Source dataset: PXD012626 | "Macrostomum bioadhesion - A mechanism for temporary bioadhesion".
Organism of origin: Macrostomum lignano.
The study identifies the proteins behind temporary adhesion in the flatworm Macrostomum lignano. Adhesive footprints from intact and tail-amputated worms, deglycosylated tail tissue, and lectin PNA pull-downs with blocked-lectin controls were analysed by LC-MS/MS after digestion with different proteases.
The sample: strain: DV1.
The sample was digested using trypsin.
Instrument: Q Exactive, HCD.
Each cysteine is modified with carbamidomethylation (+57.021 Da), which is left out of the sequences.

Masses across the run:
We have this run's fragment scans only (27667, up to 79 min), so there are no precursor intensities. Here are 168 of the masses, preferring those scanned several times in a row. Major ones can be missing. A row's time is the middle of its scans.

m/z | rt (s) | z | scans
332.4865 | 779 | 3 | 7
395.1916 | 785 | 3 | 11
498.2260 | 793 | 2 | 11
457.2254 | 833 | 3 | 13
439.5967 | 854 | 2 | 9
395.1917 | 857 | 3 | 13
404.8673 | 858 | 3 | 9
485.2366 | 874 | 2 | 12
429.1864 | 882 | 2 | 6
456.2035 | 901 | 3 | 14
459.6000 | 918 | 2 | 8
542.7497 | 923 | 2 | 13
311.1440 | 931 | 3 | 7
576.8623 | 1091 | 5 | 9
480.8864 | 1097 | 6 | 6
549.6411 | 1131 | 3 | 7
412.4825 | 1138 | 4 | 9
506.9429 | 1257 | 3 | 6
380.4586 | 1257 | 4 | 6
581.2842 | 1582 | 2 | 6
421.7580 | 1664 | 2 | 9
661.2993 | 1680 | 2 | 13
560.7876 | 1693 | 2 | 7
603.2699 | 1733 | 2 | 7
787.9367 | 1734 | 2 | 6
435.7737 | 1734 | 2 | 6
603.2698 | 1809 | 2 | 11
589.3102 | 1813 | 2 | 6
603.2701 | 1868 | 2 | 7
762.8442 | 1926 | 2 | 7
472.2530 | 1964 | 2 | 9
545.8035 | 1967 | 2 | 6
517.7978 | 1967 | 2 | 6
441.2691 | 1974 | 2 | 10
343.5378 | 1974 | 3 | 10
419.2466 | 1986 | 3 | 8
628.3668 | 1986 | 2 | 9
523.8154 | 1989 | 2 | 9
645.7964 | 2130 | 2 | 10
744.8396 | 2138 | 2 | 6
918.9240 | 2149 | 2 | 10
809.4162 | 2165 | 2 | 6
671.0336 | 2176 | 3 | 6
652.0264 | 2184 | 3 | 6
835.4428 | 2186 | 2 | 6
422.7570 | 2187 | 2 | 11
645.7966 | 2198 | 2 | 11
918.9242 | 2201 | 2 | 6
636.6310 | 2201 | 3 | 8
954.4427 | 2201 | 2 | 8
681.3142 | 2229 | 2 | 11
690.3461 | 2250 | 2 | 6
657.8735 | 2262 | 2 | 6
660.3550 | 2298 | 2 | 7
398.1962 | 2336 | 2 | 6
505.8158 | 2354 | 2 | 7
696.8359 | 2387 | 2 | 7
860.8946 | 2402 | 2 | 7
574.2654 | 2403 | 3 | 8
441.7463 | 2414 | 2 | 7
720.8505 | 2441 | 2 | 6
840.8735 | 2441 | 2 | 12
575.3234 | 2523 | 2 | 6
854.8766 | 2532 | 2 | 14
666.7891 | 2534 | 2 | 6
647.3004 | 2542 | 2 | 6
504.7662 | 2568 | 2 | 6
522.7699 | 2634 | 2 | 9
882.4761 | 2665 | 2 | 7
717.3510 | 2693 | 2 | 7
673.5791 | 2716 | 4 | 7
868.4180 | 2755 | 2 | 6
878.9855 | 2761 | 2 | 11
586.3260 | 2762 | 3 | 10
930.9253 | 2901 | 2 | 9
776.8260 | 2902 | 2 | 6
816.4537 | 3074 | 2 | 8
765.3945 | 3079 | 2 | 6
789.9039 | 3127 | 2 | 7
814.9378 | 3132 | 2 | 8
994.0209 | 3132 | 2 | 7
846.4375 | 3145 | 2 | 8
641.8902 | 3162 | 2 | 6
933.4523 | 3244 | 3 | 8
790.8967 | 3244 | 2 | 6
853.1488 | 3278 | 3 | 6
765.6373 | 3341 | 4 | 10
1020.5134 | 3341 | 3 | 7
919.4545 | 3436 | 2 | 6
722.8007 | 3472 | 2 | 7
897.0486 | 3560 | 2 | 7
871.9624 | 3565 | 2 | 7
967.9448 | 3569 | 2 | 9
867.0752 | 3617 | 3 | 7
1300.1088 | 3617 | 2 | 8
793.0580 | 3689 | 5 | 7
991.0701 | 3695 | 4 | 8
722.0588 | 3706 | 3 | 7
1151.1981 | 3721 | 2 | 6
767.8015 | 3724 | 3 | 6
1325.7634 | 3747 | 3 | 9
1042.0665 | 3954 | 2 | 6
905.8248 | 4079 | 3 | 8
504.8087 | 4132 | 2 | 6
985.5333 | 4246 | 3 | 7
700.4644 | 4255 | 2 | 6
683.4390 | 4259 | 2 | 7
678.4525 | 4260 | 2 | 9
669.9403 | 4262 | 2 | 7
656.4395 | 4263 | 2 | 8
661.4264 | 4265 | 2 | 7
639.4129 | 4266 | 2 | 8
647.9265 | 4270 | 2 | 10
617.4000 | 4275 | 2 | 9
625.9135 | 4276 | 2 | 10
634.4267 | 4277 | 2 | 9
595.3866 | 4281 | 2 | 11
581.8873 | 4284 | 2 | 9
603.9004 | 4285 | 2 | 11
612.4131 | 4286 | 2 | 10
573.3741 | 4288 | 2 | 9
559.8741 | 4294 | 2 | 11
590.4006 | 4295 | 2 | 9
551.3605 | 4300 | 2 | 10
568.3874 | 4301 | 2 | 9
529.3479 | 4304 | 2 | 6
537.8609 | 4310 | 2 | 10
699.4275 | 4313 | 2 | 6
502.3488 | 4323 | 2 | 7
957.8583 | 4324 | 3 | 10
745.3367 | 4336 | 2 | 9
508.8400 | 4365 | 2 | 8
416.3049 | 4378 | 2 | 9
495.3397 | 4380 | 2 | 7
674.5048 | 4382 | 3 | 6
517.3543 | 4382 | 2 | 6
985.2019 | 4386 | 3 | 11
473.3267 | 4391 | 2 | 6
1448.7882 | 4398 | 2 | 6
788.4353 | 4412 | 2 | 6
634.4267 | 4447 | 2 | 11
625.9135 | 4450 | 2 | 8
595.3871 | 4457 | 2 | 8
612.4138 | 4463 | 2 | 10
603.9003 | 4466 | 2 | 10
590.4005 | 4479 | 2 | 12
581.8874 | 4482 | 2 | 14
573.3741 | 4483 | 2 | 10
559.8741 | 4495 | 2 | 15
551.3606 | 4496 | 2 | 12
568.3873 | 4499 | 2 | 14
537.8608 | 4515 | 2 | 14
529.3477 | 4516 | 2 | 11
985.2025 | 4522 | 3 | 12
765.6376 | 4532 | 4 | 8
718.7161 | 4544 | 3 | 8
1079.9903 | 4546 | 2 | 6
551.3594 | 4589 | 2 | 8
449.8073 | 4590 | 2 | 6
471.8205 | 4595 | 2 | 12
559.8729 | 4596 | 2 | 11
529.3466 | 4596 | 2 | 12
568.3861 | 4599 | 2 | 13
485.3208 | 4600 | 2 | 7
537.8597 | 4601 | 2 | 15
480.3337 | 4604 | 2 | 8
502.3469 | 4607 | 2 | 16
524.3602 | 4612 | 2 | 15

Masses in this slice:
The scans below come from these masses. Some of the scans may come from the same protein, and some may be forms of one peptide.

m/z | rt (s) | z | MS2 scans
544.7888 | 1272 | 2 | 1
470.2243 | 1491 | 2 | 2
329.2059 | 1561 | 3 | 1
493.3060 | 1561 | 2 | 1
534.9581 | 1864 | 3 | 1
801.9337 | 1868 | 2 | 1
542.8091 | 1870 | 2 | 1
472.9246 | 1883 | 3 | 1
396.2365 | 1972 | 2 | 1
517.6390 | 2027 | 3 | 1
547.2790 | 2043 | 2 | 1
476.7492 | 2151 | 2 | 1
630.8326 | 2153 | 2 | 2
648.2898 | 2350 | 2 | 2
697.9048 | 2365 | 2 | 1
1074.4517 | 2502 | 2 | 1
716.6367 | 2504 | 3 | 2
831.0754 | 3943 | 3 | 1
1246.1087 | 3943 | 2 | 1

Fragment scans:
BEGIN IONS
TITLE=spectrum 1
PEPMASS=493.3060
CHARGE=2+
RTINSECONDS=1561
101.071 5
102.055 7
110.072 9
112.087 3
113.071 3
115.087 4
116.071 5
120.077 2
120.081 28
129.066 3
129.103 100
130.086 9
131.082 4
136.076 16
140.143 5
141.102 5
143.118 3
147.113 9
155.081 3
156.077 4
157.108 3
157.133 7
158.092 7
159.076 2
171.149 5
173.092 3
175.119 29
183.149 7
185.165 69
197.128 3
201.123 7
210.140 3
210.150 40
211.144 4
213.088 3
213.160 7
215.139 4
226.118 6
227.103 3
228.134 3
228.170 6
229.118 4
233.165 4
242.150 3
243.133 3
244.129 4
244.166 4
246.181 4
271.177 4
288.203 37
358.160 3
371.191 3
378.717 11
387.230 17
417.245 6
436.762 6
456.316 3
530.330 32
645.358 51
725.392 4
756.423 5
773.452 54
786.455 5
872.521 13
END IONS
Leading candidate: IVKDLELR
Estimated probability: 99%
Fragment assignments: 175.119 y1+ +R, 288.203 y2+ +L, 417.245 y3+ +E, 530.330 y4+ +L, 645.358 y5+ +D, 773.452 y6+ +K, 387.230 y6++, 872.521 y7+ +V, 436.762 y7++, 213.160 b2+ +IV, 157.108 y1-H2O+, 158.092 y1-NH3+, 271.177 y2-NH3+, 756.423 y6-NH3+, 378.717 y6-NH3++, 185.165 a2+, 201.123 int. DL-CO, 215.139 int. LE-CO, 228.170 int. VK, 229.118 int. DL, 243.133 int. LE, 244.129 int. KD, 358.160 int. DLE, 102.055 immonium E, 112.087 immonium R-NH3

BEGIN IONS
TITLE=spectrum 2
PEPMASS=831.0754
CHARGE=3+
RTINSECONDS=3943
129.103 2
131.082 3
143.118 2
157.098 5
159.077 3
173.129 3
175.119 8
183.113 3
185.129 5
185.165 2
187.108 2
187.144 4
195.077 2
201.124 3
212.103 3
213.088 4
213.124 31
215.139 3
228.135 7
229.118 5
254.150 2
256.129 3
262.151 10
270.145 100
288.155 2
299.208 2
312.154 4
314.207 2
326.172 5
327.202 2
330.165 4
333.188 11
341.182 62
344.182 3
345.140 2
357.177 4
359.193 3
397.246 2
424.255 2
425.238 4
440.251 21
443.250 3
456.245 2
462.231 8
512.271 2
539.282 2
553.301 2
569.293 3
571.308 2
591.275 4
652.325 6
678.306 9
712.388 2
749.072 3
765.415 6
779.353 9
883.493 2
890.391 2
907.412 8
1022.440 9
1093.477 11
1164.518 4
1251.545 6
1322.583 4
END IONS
Leading candidate: [Acetyl]-AVGAVETLVSSLASAADQTSEEASR
Estimated probability: 99%
Fragment assignments: 175.119 y1+ +R, 262.151 y2+ +S, 333.188 y3+ +A, 462.231 y4+ +E, 591.275 y5+ +E, 678.306 y6+ +S, 779.353 y7+ +T, 907.412 y8+ +Q, 1022.440 y9+ +D, 1093.477 y10+ +A, 1164.518 y11+ +A, 1251.545 y12+ +S, 1322.583 y13+ +A, 213.124 b2+ +[Acetyl]-AV, 270.145 b3+ +G, 341.182 b4+ +A, 440.251 b5+ +V, 569.293 b6+ +E, 890.391 y8-NH3+, 652.325 b7-H2O+, 765.415 b8-H2O+, 185.129 a2+, 129.103 int. VG-CO, 131.082 int. AS-CO, 157.098 int. VG, 159.077 int. AS, 173.129 int. SL-CO, 183.113 int. SL-H2O, 187.108 int. VS, 187.144 int. TL-CO, 201.124 int. SL, 215.139 int. TL, 228.135 int. VGA, 229.118 int. VE, 288.155 int. SSL, 312.154 int. VET-H2O, 314.207 int. TLV, 326.172 int. ETL-H2O, 327.202 int. VGAV, 330.165 int. VET, 344.182 int. ETL, 345.140 int. DQT, 357.177 int. GAVE, 359.193 int. SSLA, 443.250 int. VETL

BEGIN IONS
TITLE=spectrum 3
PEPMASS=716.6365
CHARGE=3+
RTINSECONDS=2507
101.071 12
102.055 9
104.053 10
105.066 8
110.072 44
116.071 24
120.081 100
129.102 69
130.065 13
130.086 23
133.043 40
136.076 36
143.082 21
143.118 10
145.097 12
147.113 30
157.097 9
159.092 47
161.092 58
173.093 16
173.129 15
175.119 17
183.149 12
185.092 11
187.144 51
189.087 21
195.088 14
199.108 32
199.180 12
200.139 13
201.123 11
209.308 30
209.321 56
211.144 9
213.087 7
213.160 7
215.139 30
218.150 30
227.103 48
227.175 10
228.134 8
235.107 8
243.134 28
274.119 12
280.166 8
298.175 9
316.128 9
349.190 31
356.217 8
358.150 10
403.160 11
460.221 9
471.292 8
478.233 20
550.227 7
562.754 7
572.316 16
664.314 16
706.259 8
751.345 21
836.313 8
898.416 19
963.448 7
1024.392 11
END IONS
Leading candidate: TSCYGHFGNPEFSWEMAK
Estimated probability: 99%
Fragment assignments: 147.113 y1+ +K, 218.150 y2+ +A, 349.190 y3+ +M, 478.233 y4+ +E, 664.314 y5+ +W, 751.345 y6+ +S, 898.416 y7+ +F, 562.754 y9++ +PE, 189.087 b2+ +TS, 706.259 b6+, 1024.392 b9+ +FGN, 129.102 y1-H2O+, 130.086 y1-NH3+, 200.139 y2-H2O+, 201.123 y2-NH3+, 460.221 y4-H2O+, 161.092 a2+, 195.088 int. GH, 199.108 int. PE-CO, 227.103 int. PE, 235.107 int. FS, 274.119 int. SW, 316.128 int. WE, 358.150 int. YGH, 403.160 int. SWE, 550.227 int. EFSW, 102.055 immonium E, 104.053 immonium M, 110.072 immonium H, 120.081 immonium F, 133.043 immonium C(cam), 136.076 immonium Y, 159.092 immonium W

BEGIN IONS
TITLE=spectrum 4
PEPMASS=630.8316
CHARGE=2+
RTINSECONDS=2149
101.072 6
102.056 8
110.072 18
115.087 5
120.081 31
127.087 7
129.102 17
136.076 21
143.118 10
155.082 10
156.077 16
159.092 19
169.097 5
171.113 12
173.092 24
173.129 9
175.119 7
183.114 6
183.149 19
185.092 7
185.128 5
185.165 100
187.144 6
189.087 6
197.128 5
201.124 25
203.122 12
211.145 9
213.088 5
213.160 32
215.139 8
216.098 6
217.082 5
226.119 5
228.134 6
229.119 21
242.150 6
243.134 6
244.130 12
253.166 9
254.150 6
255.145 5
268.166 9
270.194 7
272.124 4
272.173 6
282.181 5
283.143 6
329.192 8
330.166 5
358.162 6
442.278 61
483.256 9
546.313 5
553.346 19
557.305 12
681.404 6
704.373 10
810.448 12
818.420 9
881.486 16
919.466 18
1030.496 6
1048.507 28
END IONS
Leading candidate: IVETNFDLRPG
Estimated probability: 99%
Fragment assignments: 173.092 y2+ +PG, 329.192 y3+ +R, 442.278 y4+ +L, 557.305 y5+ +D, 818.420 y7+ +NF, 919.466 y8+ +T, 1048.507 y9+ +E, 213.160 b2+ +IV, 155.082 y2-H2O+, 1030.496 y9-H2O+, 185.165 a2+, 201.124 int. VE-CO, 216.098 int. TN, 229.119 int. VE, 270.194 int. LR, 330.166 int. VET, 102.056 immonium E, 120.081 immonium F

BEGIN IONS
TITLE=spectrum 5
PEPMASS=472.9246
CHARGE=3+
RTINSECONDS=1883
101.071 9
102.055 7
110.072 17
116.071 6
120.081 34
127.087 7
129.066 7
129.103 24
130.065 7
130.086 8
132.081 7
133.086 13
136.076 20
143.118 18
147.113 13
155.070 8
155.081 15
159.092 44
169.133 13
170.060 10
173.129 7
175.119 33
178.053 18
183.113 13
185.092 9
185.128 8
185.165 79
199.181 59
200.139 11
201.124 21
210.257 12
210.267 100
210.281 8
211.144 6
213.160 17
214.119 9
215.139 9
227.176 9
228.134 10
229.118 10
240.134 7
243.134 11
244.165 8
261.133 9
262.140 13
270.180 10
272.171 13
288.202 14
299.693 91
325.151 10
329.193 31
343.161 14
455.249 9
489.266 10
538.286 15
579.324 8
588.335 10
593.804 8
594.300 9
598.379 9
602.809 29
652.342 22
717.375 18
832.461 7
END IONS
Compared with scan 4, this peptide measures about 156.10 Da heavier. Shared peaks include scan 4's b2+. Moved by the same mass: scan 4's y2+ to 329.193 (y3+ here), y4+ to 598.379 (y5+ here).
Leading candidate: IVETNFDLRPGR
Estimated probability: 99%
Fragment assignments: 175.119 y1+ +R, 329.193 y3+ +PG, 598.379 y5+ +LR, 299.693 y5++, 538.286 y9++, 602.809 y10++ +E, 652.342 y11++ +V, 213.160 b2+ +IV, 593.804 y10-H2O++, 594.300 y10-NH3++, 185.165 a2+, 102.055 immonium E, 120.081 immonium F

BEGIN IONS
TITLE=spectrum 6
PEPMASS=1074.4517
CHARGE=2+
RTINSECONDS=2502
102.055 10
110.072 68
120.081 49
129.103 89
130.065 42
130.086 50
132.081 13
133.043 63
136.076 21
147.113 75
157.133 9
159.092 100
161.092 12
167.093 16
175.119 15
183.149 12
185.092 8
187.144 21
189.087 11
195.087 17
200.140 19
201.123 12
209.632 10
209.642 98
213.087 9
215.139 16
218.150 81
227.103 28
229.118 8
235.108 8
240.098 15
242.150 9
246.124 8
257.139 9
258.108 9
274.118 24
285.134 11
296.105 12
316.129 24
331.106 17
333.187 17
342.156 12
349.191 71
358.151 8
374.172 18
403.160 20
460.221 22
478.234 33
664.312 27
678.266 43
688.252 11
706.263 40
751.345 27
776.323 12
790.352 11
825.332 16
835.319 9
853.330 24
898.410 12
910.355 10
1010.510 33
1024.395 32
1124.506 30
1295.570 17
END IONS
Same neutral mass as scan 3, in a different charge state and at about the same time. Shared peaks include that scan's b9+, y1+, y2+, y3+, y4+, y5+, y6+ and y7+.
Leading candidate: TSCYGHFGNPEFSWEMAK
Estimated probability: 99%
Fragment assignments: 147.113 y1+ +K, 218.150 y2+ +A, 349.191 y3+ +M, 478.234 y4+ +E, 664.312 y5+ +W, 751.345 y6+ +S, 898.410 y7+ +F, 1124.506 y9+ +PE, 1295.570 y11+ +GN, 790.352 y13++ +HF, 189.087 b2+ +TS, 706.263 b6+, 853.330 b7+ +F, 910.355 b8+ +G, 1024.395 b9+ +N, 129.103 y1-H2O+, 130.086 y1-NH3+, 200.140 y2-H2O+, 201.123 y2-NH3+, 460.221 y4-H2O+, 331.106 b3-H2O+, 688.252 b6-H2O+, 835.319 b7-H2O+, 161.092 a2+, 678.266 a6+, 825.332 a7+, 167.093 int. GH-CO, 195.087 int. GH, 227.103 int. PE, 235.108 int. FS, 246.124 int. SW-CO, 257.139 int. HF-CO, 274.118 int. SW, 285.134 int. HF, 316.129 int. WE, 342.156 int. GHF, 358.151 int. YGH, 374.172 int. PEF, 403.160 int. SWE, 776.323 int. PEFSWE, 102.055 immonium E, 110.072 immonium H, 120.081 immonium F, 133.043 immonium C(cam), 136.076 immonium Y, 159.092 immonium W

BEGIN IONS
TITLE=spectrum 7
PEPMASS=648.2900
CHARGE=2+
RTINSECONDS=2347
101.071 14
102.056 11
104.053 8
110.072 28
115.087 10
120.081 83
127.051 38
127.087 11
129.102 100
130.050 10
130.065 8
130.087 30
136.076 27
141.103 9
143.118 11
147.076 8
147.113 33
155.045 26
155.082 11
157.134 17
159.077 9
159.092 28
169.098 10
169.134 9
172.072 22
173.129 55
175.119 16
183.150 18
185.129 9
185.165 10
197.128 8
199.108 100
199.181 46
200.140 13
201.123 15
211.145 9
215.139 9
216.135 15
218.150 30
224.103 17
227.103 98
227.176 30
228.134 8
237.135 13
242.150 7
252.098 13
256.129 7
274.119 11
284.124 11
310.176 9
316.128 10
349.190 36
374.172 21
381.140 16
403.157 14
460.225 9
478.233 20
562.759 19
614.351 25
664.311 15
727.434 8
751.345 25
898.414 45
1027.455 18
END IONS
Compared with scan 3, this peptide measures about 852.32 Da lighter. The peaks in common include scan 3's y1+, y2+, y3+, y4+, y5+, y6+, y7+ and y9++. Moved by the same mass: that scan's b9+ to 172.072 (b2+ here).
Leading candidate: GNPEFSWEMAK
Estimated probability: 99%
Fragment assignments: 147.113 y1+ +K, 218.150 y2+ +A, 349.190 y3+ +M, 478.233 y4+ +E, 664.311 y5+ +W, 751.345 y6+ +S, 898.414 y7+ +F, 1027.455 y8+ +E, 562.759 y9++ +P, 172.072 b2+ +GN, 129.102 y1-H2O+, 130.087 y1-NH3+, 200.140 y2-H2O+, 201.123 y2-NH3+, 460.225 y4-H2O+, 155.045 b2-NH3+, 252.098 b3-NH3+, 381.140 b4-NH3+, 374.172 int. PEF, 102.056 immonium E, 104.053 immonium M, 120.081 immonium F, 159.092 immonium W

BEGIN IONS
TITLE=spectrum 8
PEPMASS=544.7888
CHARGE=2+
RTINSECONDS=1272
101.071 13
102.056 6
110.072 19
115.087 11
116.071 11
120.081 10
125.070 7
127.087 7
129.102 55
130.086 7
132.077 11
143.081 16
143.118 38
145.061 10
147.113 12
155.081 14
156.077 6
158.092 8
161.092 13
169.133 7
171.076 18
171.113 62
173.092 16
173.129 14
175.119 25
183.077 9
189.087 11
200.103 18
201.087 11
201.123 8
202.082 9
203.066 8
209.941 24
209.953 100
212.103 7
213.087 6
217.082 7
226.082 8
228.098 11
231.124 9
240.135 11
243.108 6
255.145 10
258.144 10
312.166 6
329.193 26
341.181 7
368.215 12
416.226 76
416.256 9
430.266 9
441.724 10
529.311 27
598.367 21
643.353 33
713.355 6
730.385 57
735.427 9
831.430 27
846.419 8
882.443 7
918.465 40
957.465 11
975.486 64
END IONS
Leading candidate: LGSTSNISGPR
Estimated probability: 99%
Fragment assignments: 175.119 y1+ +R, 329.193 y3+ +GP, 416.226 y4+ +S, 529.311 y5+ +I, 643.353 y6+ +N, 730.385 y7+ +S, 831.430 y8+ +T, 918.465 y9+ +S, 975.486 y10+ +G, 171.113 b2+ +LG, 258.144 b3+ +S, 158.092 y1-NH3+, 255.145 y2-NH3+, 312.166 y3-NH3+, 713.355 y7-NH3+, 240.135 b3-H2O+, 341.181 b4-H2O+, 143.118 a2+, 127.087 int. GP-CO, 145.061 int. GS, 155.081 int. GP, 161.092 int. ST-CO, 171.076 int. ST-H2O, 173.129 int. IS-CO, 189.087 int. ST, 201.123 int. IS, 202.082 int. SN

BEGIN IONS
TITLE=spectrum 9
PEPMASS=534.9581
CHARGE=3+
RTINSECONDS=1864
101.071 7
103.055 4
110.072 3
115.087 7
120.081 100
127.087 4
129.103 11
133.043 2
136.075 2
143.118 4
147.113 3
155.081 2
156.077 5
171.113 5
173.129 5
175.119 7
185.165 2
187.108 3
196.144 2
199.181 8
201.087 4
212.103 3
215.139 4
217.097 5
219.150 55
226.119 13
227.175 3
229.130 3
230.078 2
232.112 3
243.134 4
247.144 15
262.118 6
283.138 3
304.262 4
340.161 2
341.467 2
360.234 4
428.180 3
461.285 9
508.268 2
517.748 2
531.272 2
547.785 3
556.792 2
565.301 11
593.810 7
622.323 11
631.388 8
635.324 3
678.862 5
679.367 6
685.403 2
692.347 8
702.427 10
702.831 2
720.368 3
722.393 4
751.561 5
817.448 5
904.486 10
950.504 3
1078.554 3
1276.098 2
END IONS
Leading candidate: FVIGGPQSDAGLTGRK
Estimated probability: 99%
Fragment assignments: 147.113 y1+ +K, 461.285 y4+ +TGR, 631.388 y6+ +GL, 702.427 y7+ +A, 817.448 y8+ +D, 904.486 y9+ +S, 565.301 y11++ +PQ, 593.810 y12++ +G, 622.323 y13++ +G, 678.862 y14++ +I, 247.144 b2+ +FV, 360.234 b3+ +I, 129.103 y1-H2O+, 685.403 y7-NH3+, 508.268 y10-NH3++, 556.792 y11-NH3++, 229.130 b2-H2O+, 720.368 b15-NH3++, 219.150 a2+, 127.087 int. GP-CO, 143.118 int. IG-CO, 155.081 int. GP, 171.113 int. IG, 212.103 int. GGP, 215.139 int. LT, 226.119 int. PQ, 283.138 int. GPQ, 340.161 int. GGPQ, 428.180 int. PQSD, 101.071 immonium Q, 120.081 immonium F, 679.367 y14++ M+1

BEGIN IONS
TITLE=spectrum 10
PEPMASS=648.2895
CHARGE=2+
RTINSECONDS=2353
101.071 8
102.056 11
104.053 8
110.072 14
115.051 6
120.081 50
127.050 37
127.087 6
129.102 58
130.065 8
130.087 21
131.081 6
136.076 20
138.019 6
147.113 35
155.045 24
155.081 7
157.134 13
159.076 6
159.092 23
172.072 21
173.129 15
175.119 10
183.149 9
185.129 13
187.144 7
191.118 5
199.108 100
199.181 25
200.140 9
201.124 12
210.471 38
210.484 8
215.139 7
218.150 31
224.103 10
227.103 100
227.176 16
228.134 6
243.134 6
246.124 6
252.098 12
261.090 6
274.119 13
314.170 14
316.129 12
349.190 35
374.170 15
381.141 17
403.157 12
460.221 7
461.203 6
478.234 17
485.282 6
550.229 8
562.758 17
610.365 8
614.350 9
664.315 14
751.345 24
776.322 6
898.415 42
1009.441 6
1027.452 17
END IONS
The same precursor as scan 7 and at about the same time. The peaks in common include scan 7's y2+, y3+, y4+, y5+, y6+, y7+, y8+ and y9++.
Leading candidate: GNPEFSWEMAK
Estimated probability: 99%
Fragment assignments: 147.113 y1+ +K, 218.150 y2+ +A, 349.190 y3+ +M, 478.234 y4+ +E, 664.315 y5+ +W, 751.345 y6+ +S, 898.415 y7+ +F, 1027.452 y8+ +E, 562.758 y9++ +P, 172.072 b2+ +GN, 129.102 y1-H2O+, 130.087 y1-NH3+, 200.140 y2-H2O+, 201.124 y2-NH3+, 460.221 y4-H2O+, 461.203 y4-NH3+, 1009.441 y8-H2O+, 155.045 b2-NH3+, 252.098 b3-NH3+, 381.141 b4-NH3+, 374.170 int. PEF, 550.229 int. EFSW, 776.322 int. PEFSWE, 102.056 immonium E, 104.053 immonium M, 120.081 immonium F, 159.092 immonium W

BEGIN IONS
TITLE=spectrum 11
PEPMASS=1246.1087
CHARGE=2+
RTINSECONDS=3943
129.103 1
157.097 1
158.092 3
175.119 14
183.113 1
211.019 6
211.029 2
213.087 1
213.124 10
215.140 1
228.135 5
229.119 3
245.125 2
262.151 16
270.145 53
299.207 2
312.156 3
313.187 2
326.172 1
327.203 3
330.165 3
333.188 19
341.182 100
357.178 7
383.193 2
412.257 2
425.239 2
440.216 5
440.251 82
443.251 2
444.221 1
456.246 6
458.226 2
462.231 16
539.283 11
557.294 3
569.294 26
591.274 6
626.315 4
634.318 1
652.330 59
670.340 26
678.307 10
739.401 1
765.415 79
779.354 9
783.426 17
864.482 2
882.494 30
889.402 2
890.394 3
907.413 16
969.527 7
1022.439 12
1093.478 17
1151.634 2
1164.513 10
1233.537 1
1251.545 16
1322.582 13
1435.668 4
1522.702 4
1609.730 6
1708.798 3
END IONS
The same neutral mass as scan 2, at another charge and at about the same time. The peaks in common include scan 2's y6+, y7+, y8+, y9+, y10+, y11+, y12+ and y13+.
Leading candidate: [Acetyl]-AVGAVETLVSSLASAADQTSEEASR
Estimated probability: 99%
Fragment assignments: 175.119 y1+ +R, 262.151 y2+ +S, 333.188 y3+ +A, 462.231 y4+ +E, 591.274 y5+ +E, 678.307 y6+ +S, 779.354 y7+ +T, 907.413 y8+ +Q, 1022.439 y9+ +D, 1093.478 y10+ +A, 1164.513 y11+ +A, 1251.545 y12+ +S, 1322.582 y13+ +A, 1435.668 y14+ +L, 1522.702 y15+ +S, 1609.730 y16+ +S, 1708.798 y17+ +V, 213.124 b2+ +[Acetyl]-AV, 270.145 b3+ +G, 341.182 b4+ +A, 440.251 b5+ +V, 569.294 b6+ +E, 670.340 b7+ +T, 783.426 b8+ +L, 882.494 b9+ +V, 969.527 b10+ +S, 158.092 y1-NH3+, 245.125 y2-NH3+, 444.221 y4-H2O+, 889.402 y8-H2O+, 890.394 y8-NH3+, 1233.537 y12-H2O+, 652.330 b7-H2O+, 765.415 b8-H2O+, 864.482 b9-H2O+, 1151.634 b12-H2O+, 313.187 a4+, 412.257 a5+, 129.103 int. VG-CO, 157.097 int. VG, 215.140 int. TL, 228.135 int. VGA, 229.119 int. VE, 312.156 int. VET-H2O, 327.203 int. VGAV, 330.165 int. VET, 357.178 int. GAVE, 443.251 int. VETL

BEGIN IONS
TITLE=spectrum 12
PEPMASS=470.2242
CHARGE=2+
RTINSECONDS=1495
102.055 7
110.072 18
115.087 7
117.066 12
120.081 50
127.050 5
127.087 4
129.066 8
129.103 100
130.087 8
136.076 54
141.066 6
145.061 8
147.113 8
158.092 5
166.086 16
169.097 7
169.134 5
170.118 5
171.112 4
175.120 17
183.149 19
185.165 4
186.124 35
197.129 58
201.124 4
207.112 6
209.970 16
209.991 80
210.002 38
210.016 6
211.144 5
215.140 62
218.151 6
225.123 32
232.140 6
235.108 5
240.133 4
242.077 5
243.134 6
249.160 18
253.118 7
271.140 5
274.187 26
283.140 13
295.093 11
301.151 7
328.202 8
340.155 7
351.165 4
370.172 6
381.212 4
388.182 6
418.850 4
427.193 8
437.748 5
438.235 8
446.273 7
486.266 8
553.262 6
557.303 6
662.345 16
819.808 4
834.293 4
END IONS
Leading candidate: unassigned

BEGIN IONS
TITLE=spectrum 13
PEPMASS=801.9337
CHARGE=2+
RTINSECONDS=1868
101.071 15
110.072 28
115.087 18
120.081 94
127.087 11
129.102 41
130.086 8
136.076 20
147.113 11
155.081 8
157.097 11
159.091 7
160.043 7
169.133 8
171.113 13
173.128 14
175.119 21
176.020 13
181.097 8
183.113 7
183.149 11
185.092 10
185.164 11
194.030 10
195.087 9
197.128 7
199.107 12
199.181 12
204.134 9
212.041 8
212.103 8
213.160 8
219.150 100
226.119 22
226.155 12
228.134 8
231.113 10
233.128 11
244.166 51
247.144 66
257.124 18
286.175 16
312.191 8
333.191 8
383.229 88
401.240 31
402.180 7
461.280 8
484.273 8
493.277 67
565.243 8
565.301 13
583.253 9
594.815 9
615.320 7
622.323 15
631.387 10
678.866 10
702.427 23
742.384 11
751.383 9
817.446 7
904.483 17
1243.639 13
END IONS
Same neutral mass as scan 9, in a different charge state and at about the same time. Recurring here: that scan's y4+, y6+, y7+, y8+, y9+, y11++, y13++ and y14++.
Leading candidate: FVIGGPQSDAGLTGRK
Estimated probability: 99%
Fragment assignments: 147.113 y1+ +K, 461.280 y4+ +TGR, 631.387 y6+ +GL, 702.427 y7+ +A, 817.446 y8+ +D, 904.483 y9+ +S, 565.301 y11++ +PQ, 622.323 y13++ +GG, 678.866 y14++ +I, 247.144 b2+ +FV, 1243.639 b13+, 129.102 y1-H2O+, 130.086 y1-NH3+, 219.150 a2+, 212.103 int. GGP, 228.134 int. IGG, 101.071 immonium Q, 120.081 immonium F

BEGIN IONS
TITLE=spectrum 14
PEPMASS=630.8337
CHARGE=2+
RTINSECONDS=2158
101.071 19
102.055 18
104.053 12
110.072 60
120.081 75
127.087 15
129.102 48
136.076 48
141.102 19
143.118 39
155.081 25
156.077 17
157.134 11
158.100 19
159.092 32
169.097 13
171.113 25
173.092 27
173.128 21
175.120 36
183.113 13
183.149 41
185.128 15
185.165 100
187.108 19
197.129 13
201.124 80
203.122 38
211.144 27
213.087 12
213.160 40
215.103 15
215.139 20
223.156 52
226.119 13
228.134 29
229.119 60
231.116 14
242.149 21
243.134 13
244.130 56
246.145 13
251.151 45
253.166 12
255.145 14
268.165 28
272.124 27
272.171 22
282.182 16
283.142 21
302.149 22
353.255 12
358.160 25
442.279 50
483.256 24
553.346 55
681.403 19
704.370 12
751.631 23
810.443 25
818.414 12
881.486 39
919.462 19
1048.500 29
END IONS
The same precursor as scan 4 and at about the same time. The peaks in common include that scan's b2+, y2+, y4+, y7+, y8+ and y9+.
Leading candidate: IVETNFDLRPG
Estimated probability: 90%
Fragment assignments: 173.092 y2+ +PG, 442.279 y4+ +LR, 818.414 y7+ +NFD, 919.462 y8+ +T, 1048.500 y9+ +E, 213.160 b2+ +IV, 704.370 b6+, 155.081 y2-H2O+, 185.165 a2+, 102.055 immonium E, 120.081 immonium F

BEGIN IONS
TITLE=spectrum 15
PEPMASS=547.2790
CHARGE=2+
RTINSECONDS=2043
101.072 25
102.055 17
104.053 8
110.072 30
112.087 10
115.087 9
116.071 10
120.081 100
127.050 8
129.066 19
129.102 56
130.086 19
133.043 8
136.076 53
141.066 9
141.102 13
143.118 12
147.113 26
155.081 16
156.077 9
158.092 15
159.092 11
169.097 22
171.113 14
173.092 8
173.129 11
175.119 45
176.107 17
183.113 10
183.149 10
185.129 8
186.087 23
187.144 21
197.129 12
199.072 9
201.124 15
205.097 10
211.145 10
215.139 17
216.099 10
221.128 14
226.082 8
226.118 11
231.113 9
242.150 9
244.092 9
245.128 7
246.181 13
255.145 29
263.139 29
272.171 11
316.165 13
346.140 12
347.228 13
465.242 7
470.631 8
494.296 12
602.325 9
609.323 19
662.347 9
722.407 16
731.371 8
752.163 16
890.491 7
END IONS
Leading candidate: AGNELDFTVK
Estimated probability: 99%
Fragment assignments: 147.113 y1+ +K, 246.181 y2+ +V, 347.228 y3+ +T, 494.296 y4+ +F, 609.323 y5+ +D, 722.407 y6+ +L, 129.066 b2+ +AG, 129.102 y1-H2O+, 130.086 y1-NH3+, 226.082 b3-NH3+, 101.072 a2+, 102.055 immonium E, 120.081 immonium F

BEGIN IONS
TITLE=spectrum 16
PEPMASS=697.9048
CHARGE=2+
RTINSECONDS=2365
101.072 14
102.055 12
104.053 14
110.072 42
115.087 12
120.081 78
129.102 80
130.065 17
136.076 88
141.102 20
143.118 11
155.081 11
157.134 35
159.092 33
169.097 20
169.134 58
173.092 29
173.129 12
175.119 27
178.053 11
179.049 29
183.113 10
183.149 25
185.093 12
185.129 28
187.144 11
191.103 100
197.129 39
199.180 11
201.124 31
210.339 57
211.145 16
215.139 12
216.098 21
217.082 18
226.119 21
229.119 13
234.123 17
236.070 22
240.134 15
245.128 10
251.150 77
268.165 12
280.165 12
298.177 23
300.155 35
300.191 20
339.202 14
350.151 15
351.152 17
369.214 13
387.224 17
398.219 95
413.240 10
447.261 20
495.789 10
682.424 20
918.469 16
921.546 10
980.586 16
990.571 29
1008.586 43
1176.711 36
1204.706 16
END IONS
Leading candidate: LADLLRPAASPVTA
Estimated probability: 99%
Fragment assignments: 191.103 y2+ +TA, 387.224 y4+ +PV, 185.129 b2+ +LA, 300.155 b3+ +D, 413.240 b4+ +L, 682.424 b6+ +LR, 921.546 b9+ +PAA, 1008.586 b10+ +S, 1204.706 b12+ +PV, 173.092 y2-H2O+, 369.214 y4-H2O+, 990.571 b10-H2O+, 495.789 b10-H2O++, 157.134 a2+, 980.586 a10+, 1176.711 a12+, 240.134 int. PAA, 280.165 int. PVT-H2O, 298.177 int. PVT

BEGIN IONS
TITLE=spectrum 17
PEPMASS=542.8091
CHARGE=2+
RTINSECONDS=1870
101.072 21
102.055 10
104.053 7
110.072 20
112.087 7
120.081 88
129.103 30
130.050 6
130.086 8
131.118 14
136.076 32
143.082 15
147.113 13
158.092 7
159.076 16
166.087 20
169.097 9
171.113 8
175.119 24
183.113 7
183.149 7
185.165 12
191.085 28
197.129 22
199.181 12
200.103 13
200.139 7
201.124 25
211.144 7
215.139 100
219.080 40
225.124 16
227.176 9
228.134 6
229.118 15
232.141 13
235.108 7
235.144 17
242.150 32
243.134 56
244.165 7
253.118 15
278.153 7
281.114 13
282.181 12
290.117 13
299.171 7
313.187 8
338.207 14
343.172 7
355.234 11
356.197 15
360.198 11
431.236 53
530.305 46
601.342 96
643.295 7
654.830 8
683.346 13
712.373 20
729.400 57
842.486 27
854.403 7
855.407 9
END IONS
Leading candidate: ELLQAVAQGR
Estimated probability: 99%
Fragment assignments: 175.119 y1+ +R, 232.141 y2+ +G, 360.198 y3+ +Q, 431.236 y4+ +A, 530.305 y5+ +V, 601.342 y6+ +A, 729.400 y7+ +Q, 842.486 y8+ +L, 243.134 b2+ +EL, 158.092 y1-NH3+, 343.172 y3-NH3+, 712.373 y7-NH3+, 225.124 b2-H2O+, 338.207 b3-H2O+, 102.055 a1+, 215.139 a2+, 171.113 int. AV, 199.181 int. LL-CO, 200.103 int. QA, 227.176 int. LL, 242.150 int. LQ, 299.171 int. QAV, 313.187 int. LQA, 355.234 int. LLQ, 101.072 immonium Q, 112.087 immonium R-NH3

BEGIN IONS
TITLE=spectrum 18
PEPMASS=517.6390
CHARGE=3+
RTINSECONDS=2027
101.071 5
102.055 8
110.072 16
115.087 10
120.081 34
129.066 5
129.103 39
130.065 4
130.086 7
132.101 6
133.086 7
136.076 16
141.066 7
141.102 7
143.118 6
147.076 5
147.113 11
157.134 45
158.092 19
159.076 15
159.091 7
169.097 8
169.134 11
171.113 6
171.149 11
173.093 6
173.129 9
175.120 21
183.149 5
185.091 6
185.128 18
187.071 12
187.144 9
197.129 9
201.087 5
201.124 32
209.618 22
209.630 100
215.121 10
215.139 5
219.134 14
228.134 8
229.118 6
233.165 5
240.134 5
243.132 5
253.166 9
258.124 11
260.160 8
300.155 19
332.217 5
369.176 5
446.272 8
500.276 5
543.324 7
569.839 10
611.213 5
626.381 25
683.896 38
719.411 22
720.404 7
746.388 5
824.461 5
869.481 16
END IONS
Against scan 16, the neutral mass is about 156.10 Da heavier. The peaks in common include that scan's b2+ and b3+. Moved by the same mass: scan 16's y4+ to 543.324 (y5+ here).
Leading candidate: LADLLRPAASPVTAR
Estimated probability: 99%
Fragment assignments: 175.120 y1+ +R, 446.272 y4+ +VTA, 543.324 y5+ +P, 869.481 y9+, 569.839 y11++ +LR, 626.381 y12++ +L, 683.896 y13++ +D, 719.411 y14++ +A, 185.128 b2+ +LA, 300.155 b3+ +D, 158.092 y1-NH3+, 157.134 a2+, 240.134 int. PAA

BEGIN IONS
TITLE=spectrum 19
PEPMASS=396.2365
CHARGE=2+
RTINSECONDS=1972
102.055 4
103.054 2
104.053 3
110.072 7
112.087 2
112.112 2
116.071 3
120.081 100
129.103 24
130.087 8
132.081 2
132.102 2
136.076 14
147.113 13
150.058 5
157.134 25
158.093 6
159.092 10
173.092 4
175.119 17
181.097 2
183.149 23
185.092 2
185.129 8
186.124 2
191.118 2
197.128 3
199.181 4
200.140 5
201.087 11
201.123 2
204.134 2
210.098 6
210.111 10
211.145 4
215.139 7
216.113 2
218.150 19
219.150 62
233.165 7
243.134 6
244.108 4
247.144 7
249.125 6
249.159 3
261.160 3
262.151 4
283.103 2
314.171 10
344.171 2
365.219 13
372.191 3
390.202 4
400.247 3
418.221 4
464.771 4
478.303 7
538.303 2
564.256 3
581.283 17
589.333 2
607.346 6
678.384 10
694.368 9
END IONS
Leading candidate: LAELFAK
Estimated probability: 99%
Fragment assignments: 147.113 y1+ +K, 218.150 y2+ +A, 365.219 y3+ +F, 478.303 y4+ +L, 607.346 y5+ +E, 678.384 y6+ +A, 185.129 b2+ +LA, 314.171 b3+ +E, 129.103 y1-H2O+, 130.087 y1-NH3+, 200.140 y2-H2O+, 201.123 y2-NH3+, 589.333 y5-H2O+, 157.134 a2+, 372.191 int. ELF-H2O, 390.202 int. ELF, 102.055 immonium E, 120.081 immonium F

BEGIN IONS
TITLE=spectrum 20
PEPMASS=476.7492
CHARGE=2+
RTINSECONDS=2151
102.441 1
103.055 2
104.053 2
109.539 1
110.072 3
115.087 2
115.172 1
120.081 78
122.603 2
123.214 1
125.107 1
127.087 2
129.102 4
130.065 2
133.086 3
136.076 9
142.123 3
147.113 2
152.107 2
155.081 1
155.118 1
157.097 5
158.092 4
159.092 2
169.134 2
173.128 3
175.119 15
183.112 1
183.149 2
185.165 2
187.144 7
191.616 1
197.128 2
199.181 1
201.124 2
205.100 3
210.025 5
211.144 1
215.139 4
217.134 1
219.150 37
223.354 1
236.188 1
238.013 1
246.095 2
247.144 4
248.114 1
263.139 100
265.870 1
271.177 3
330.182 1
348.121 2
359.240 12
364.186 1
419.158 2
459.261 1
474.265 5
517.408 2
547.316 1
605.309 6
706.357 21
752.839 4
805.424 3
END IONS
Leading candidate: FVTMDALR
Estimated probability: 99%
Fragment assignments: 175.119 y1+ +R, 359.240 y3+ +AL, 474.265 y4+ +D, 605.309 y5+ +M, 706.357 y6+ +T, 805.424 y7+ +V, 247.144 b2+ +FV, 158.092 y1-NH3+, 271.177 y2-NH3+, 330.182 b3-H2O+, 219.150 a2+, 173.128 int. VT-CO, 183.112 int. VT-H2O, 201.124 int. VT, 348.121 int. TMD, 419.158 int. TMDA, 104.053 immonium M, 120.081 immonium F

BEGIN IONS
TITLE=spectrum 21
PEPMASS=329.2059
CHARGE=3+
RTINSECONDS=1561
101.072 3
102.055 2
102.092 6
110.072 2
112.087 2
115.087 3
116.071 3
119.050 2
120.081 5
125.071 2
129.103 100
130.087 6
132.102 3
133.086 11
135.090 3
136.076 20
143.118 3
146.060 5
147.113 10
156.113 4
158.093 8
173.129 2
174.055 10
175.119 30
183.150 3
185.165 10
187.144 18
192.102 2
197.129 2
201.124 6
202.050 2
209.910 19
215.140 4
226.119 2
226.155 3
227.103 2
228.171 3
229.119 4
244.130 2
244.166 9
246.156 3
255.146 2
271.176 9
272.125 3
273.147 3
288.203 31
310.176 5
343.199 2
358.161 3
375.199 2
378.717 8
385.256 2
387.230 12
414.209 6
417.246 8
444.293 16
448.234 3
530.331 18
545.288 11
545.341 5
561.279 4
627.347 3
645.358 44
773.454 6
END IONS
The same neutral mass as scan 1, in a different charge state and at about the same time. Shared peaks include scan 1's y1+, y2+, y3+, y4+, y5+, y6+ and y6++.
Leading candidate: IVKDLELR
Estimated probability: 99%
Fragment assignments: 175.119 y1+ +R, 288.203 y2+ +L, 417.246 y3+ +E, 530.331 y4+ +L, 645.358 y5+ +D, 773.454 y6+ +K, 387.230 y6++, 158.093 y1-NH3+, 271.176 y2-NH3+, 627.347 y5-H2O+, 378.717 y6-NH3++, 185.165 a2+, 343.199 int. VKD, 358.161 int. DLE, 102.055 immonium E, 112.087 immonium R-NH3

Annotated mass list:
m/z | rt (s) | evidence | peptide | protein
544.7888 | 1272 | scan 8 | LGSTSNISGPR | Uncharacterized protein (A0A267DFM6)
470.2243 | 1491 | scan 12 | not assigned | -
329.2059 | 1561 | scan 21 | IVKDLELR | S-adenosylmethionine synthase (A0A267EMZ1)
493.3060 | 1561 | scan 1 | IVKDLELR | S-adenosylmethionine synthase (A0A267EMZ1)
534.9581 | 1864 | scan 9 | FVIGGPQSDAGLTGRK | S-adenosylmethionine synthase (A0A267EMZ1)
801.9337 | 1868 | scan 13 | FVIGGPQSDAGLTGRK | S-adenosylmethionine synthase (A0A267EMZ1)
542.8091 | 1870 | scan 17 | ELLQAVAQGR | Uncharacterized protein (A0A267DHG9)
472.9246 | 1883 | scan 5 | IVETNFDLRPGR | S-adenosylmethionine synthase (A0A267EMZ1)
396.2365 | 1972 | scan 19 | LAELFAK | Reticulocalbin-3 (A0A1I8JJB8)
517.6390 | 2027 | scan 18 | LADLLRPAASPVTAR | Methyltransferase type 12 domain-containing protein (A0A267GGY5)
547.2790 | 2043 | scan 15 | AGNELDFTVK | Reticulocalbin-3 (A0A1I8JJB8)
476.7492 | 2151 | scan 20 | FVTMDALR | Uncharacterized protein (A0A267DHG9)
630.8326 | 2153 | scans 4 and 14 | IVETNFDLRPG | S-adenosylmethionine synthase (A0A267EMZ1)
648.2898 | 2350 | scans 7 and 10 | GNPEFSWEMAK | S-adenosylmethionine synthase (A0A267EMZ1)
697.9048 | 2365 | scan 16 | LADLLRPAASPVTA | Methyltransferase type 12 domain-containing protein (A0A267GGY5)
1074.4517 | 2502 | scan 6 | TSCYGHFGNPEFSWEMAK | S-adenosylmethionine synthase (A0A267EMZ1)
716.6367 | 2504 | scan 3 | TSCYGHFGNPEFSWEMAK | S-adenosylmethionine synthase (A0A267EMZ1)
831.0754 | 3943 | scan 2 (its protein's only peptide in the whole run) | [Acetyl]-AVGAVETLVSSLASAADQTSEEASR | PCI domain-containing protein (A0A1I8JIN2) (rests on one peptide)
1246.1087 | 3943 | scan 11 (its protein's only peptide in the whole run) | [Acetyl]-AVGAVETLVSSLASAADQTSEEASR | PCI domain-containing protein (A0A1I8JIN2) (rests on one peptide)

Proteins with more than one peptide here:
- Scans 1, 3, 4, 5, 6, 7, 9, 10, 13, 14 and 21: 6 peptides of S-adenosylmethionine synthase (BOX15_Mlig014959g2, A0A267EMZ1). These scans cover residues 244-259, 342-361 and 368-385 of its 389 residues.
- Scans 15 and 19: 2 peptides of Reticulocalbin-3 (A0A1I8JJB8). These scans cover residues 184-190 and 587-596 of its 689 residues.
- Scans 16 and 18: 2 peptides of Methyltransferase type 12 domain-containing protein (BOX15_Mlig010638g1, A0A267GGY5). These scans cover residues 176-190 of its 278 residues.
- Scans 17 and 20: 2 peptides of Uncharacterized protein (BOX15_Mlig005825g1, A0A267DHG9). These scans cover residues 90-97 and 254-263 of its 424 residues.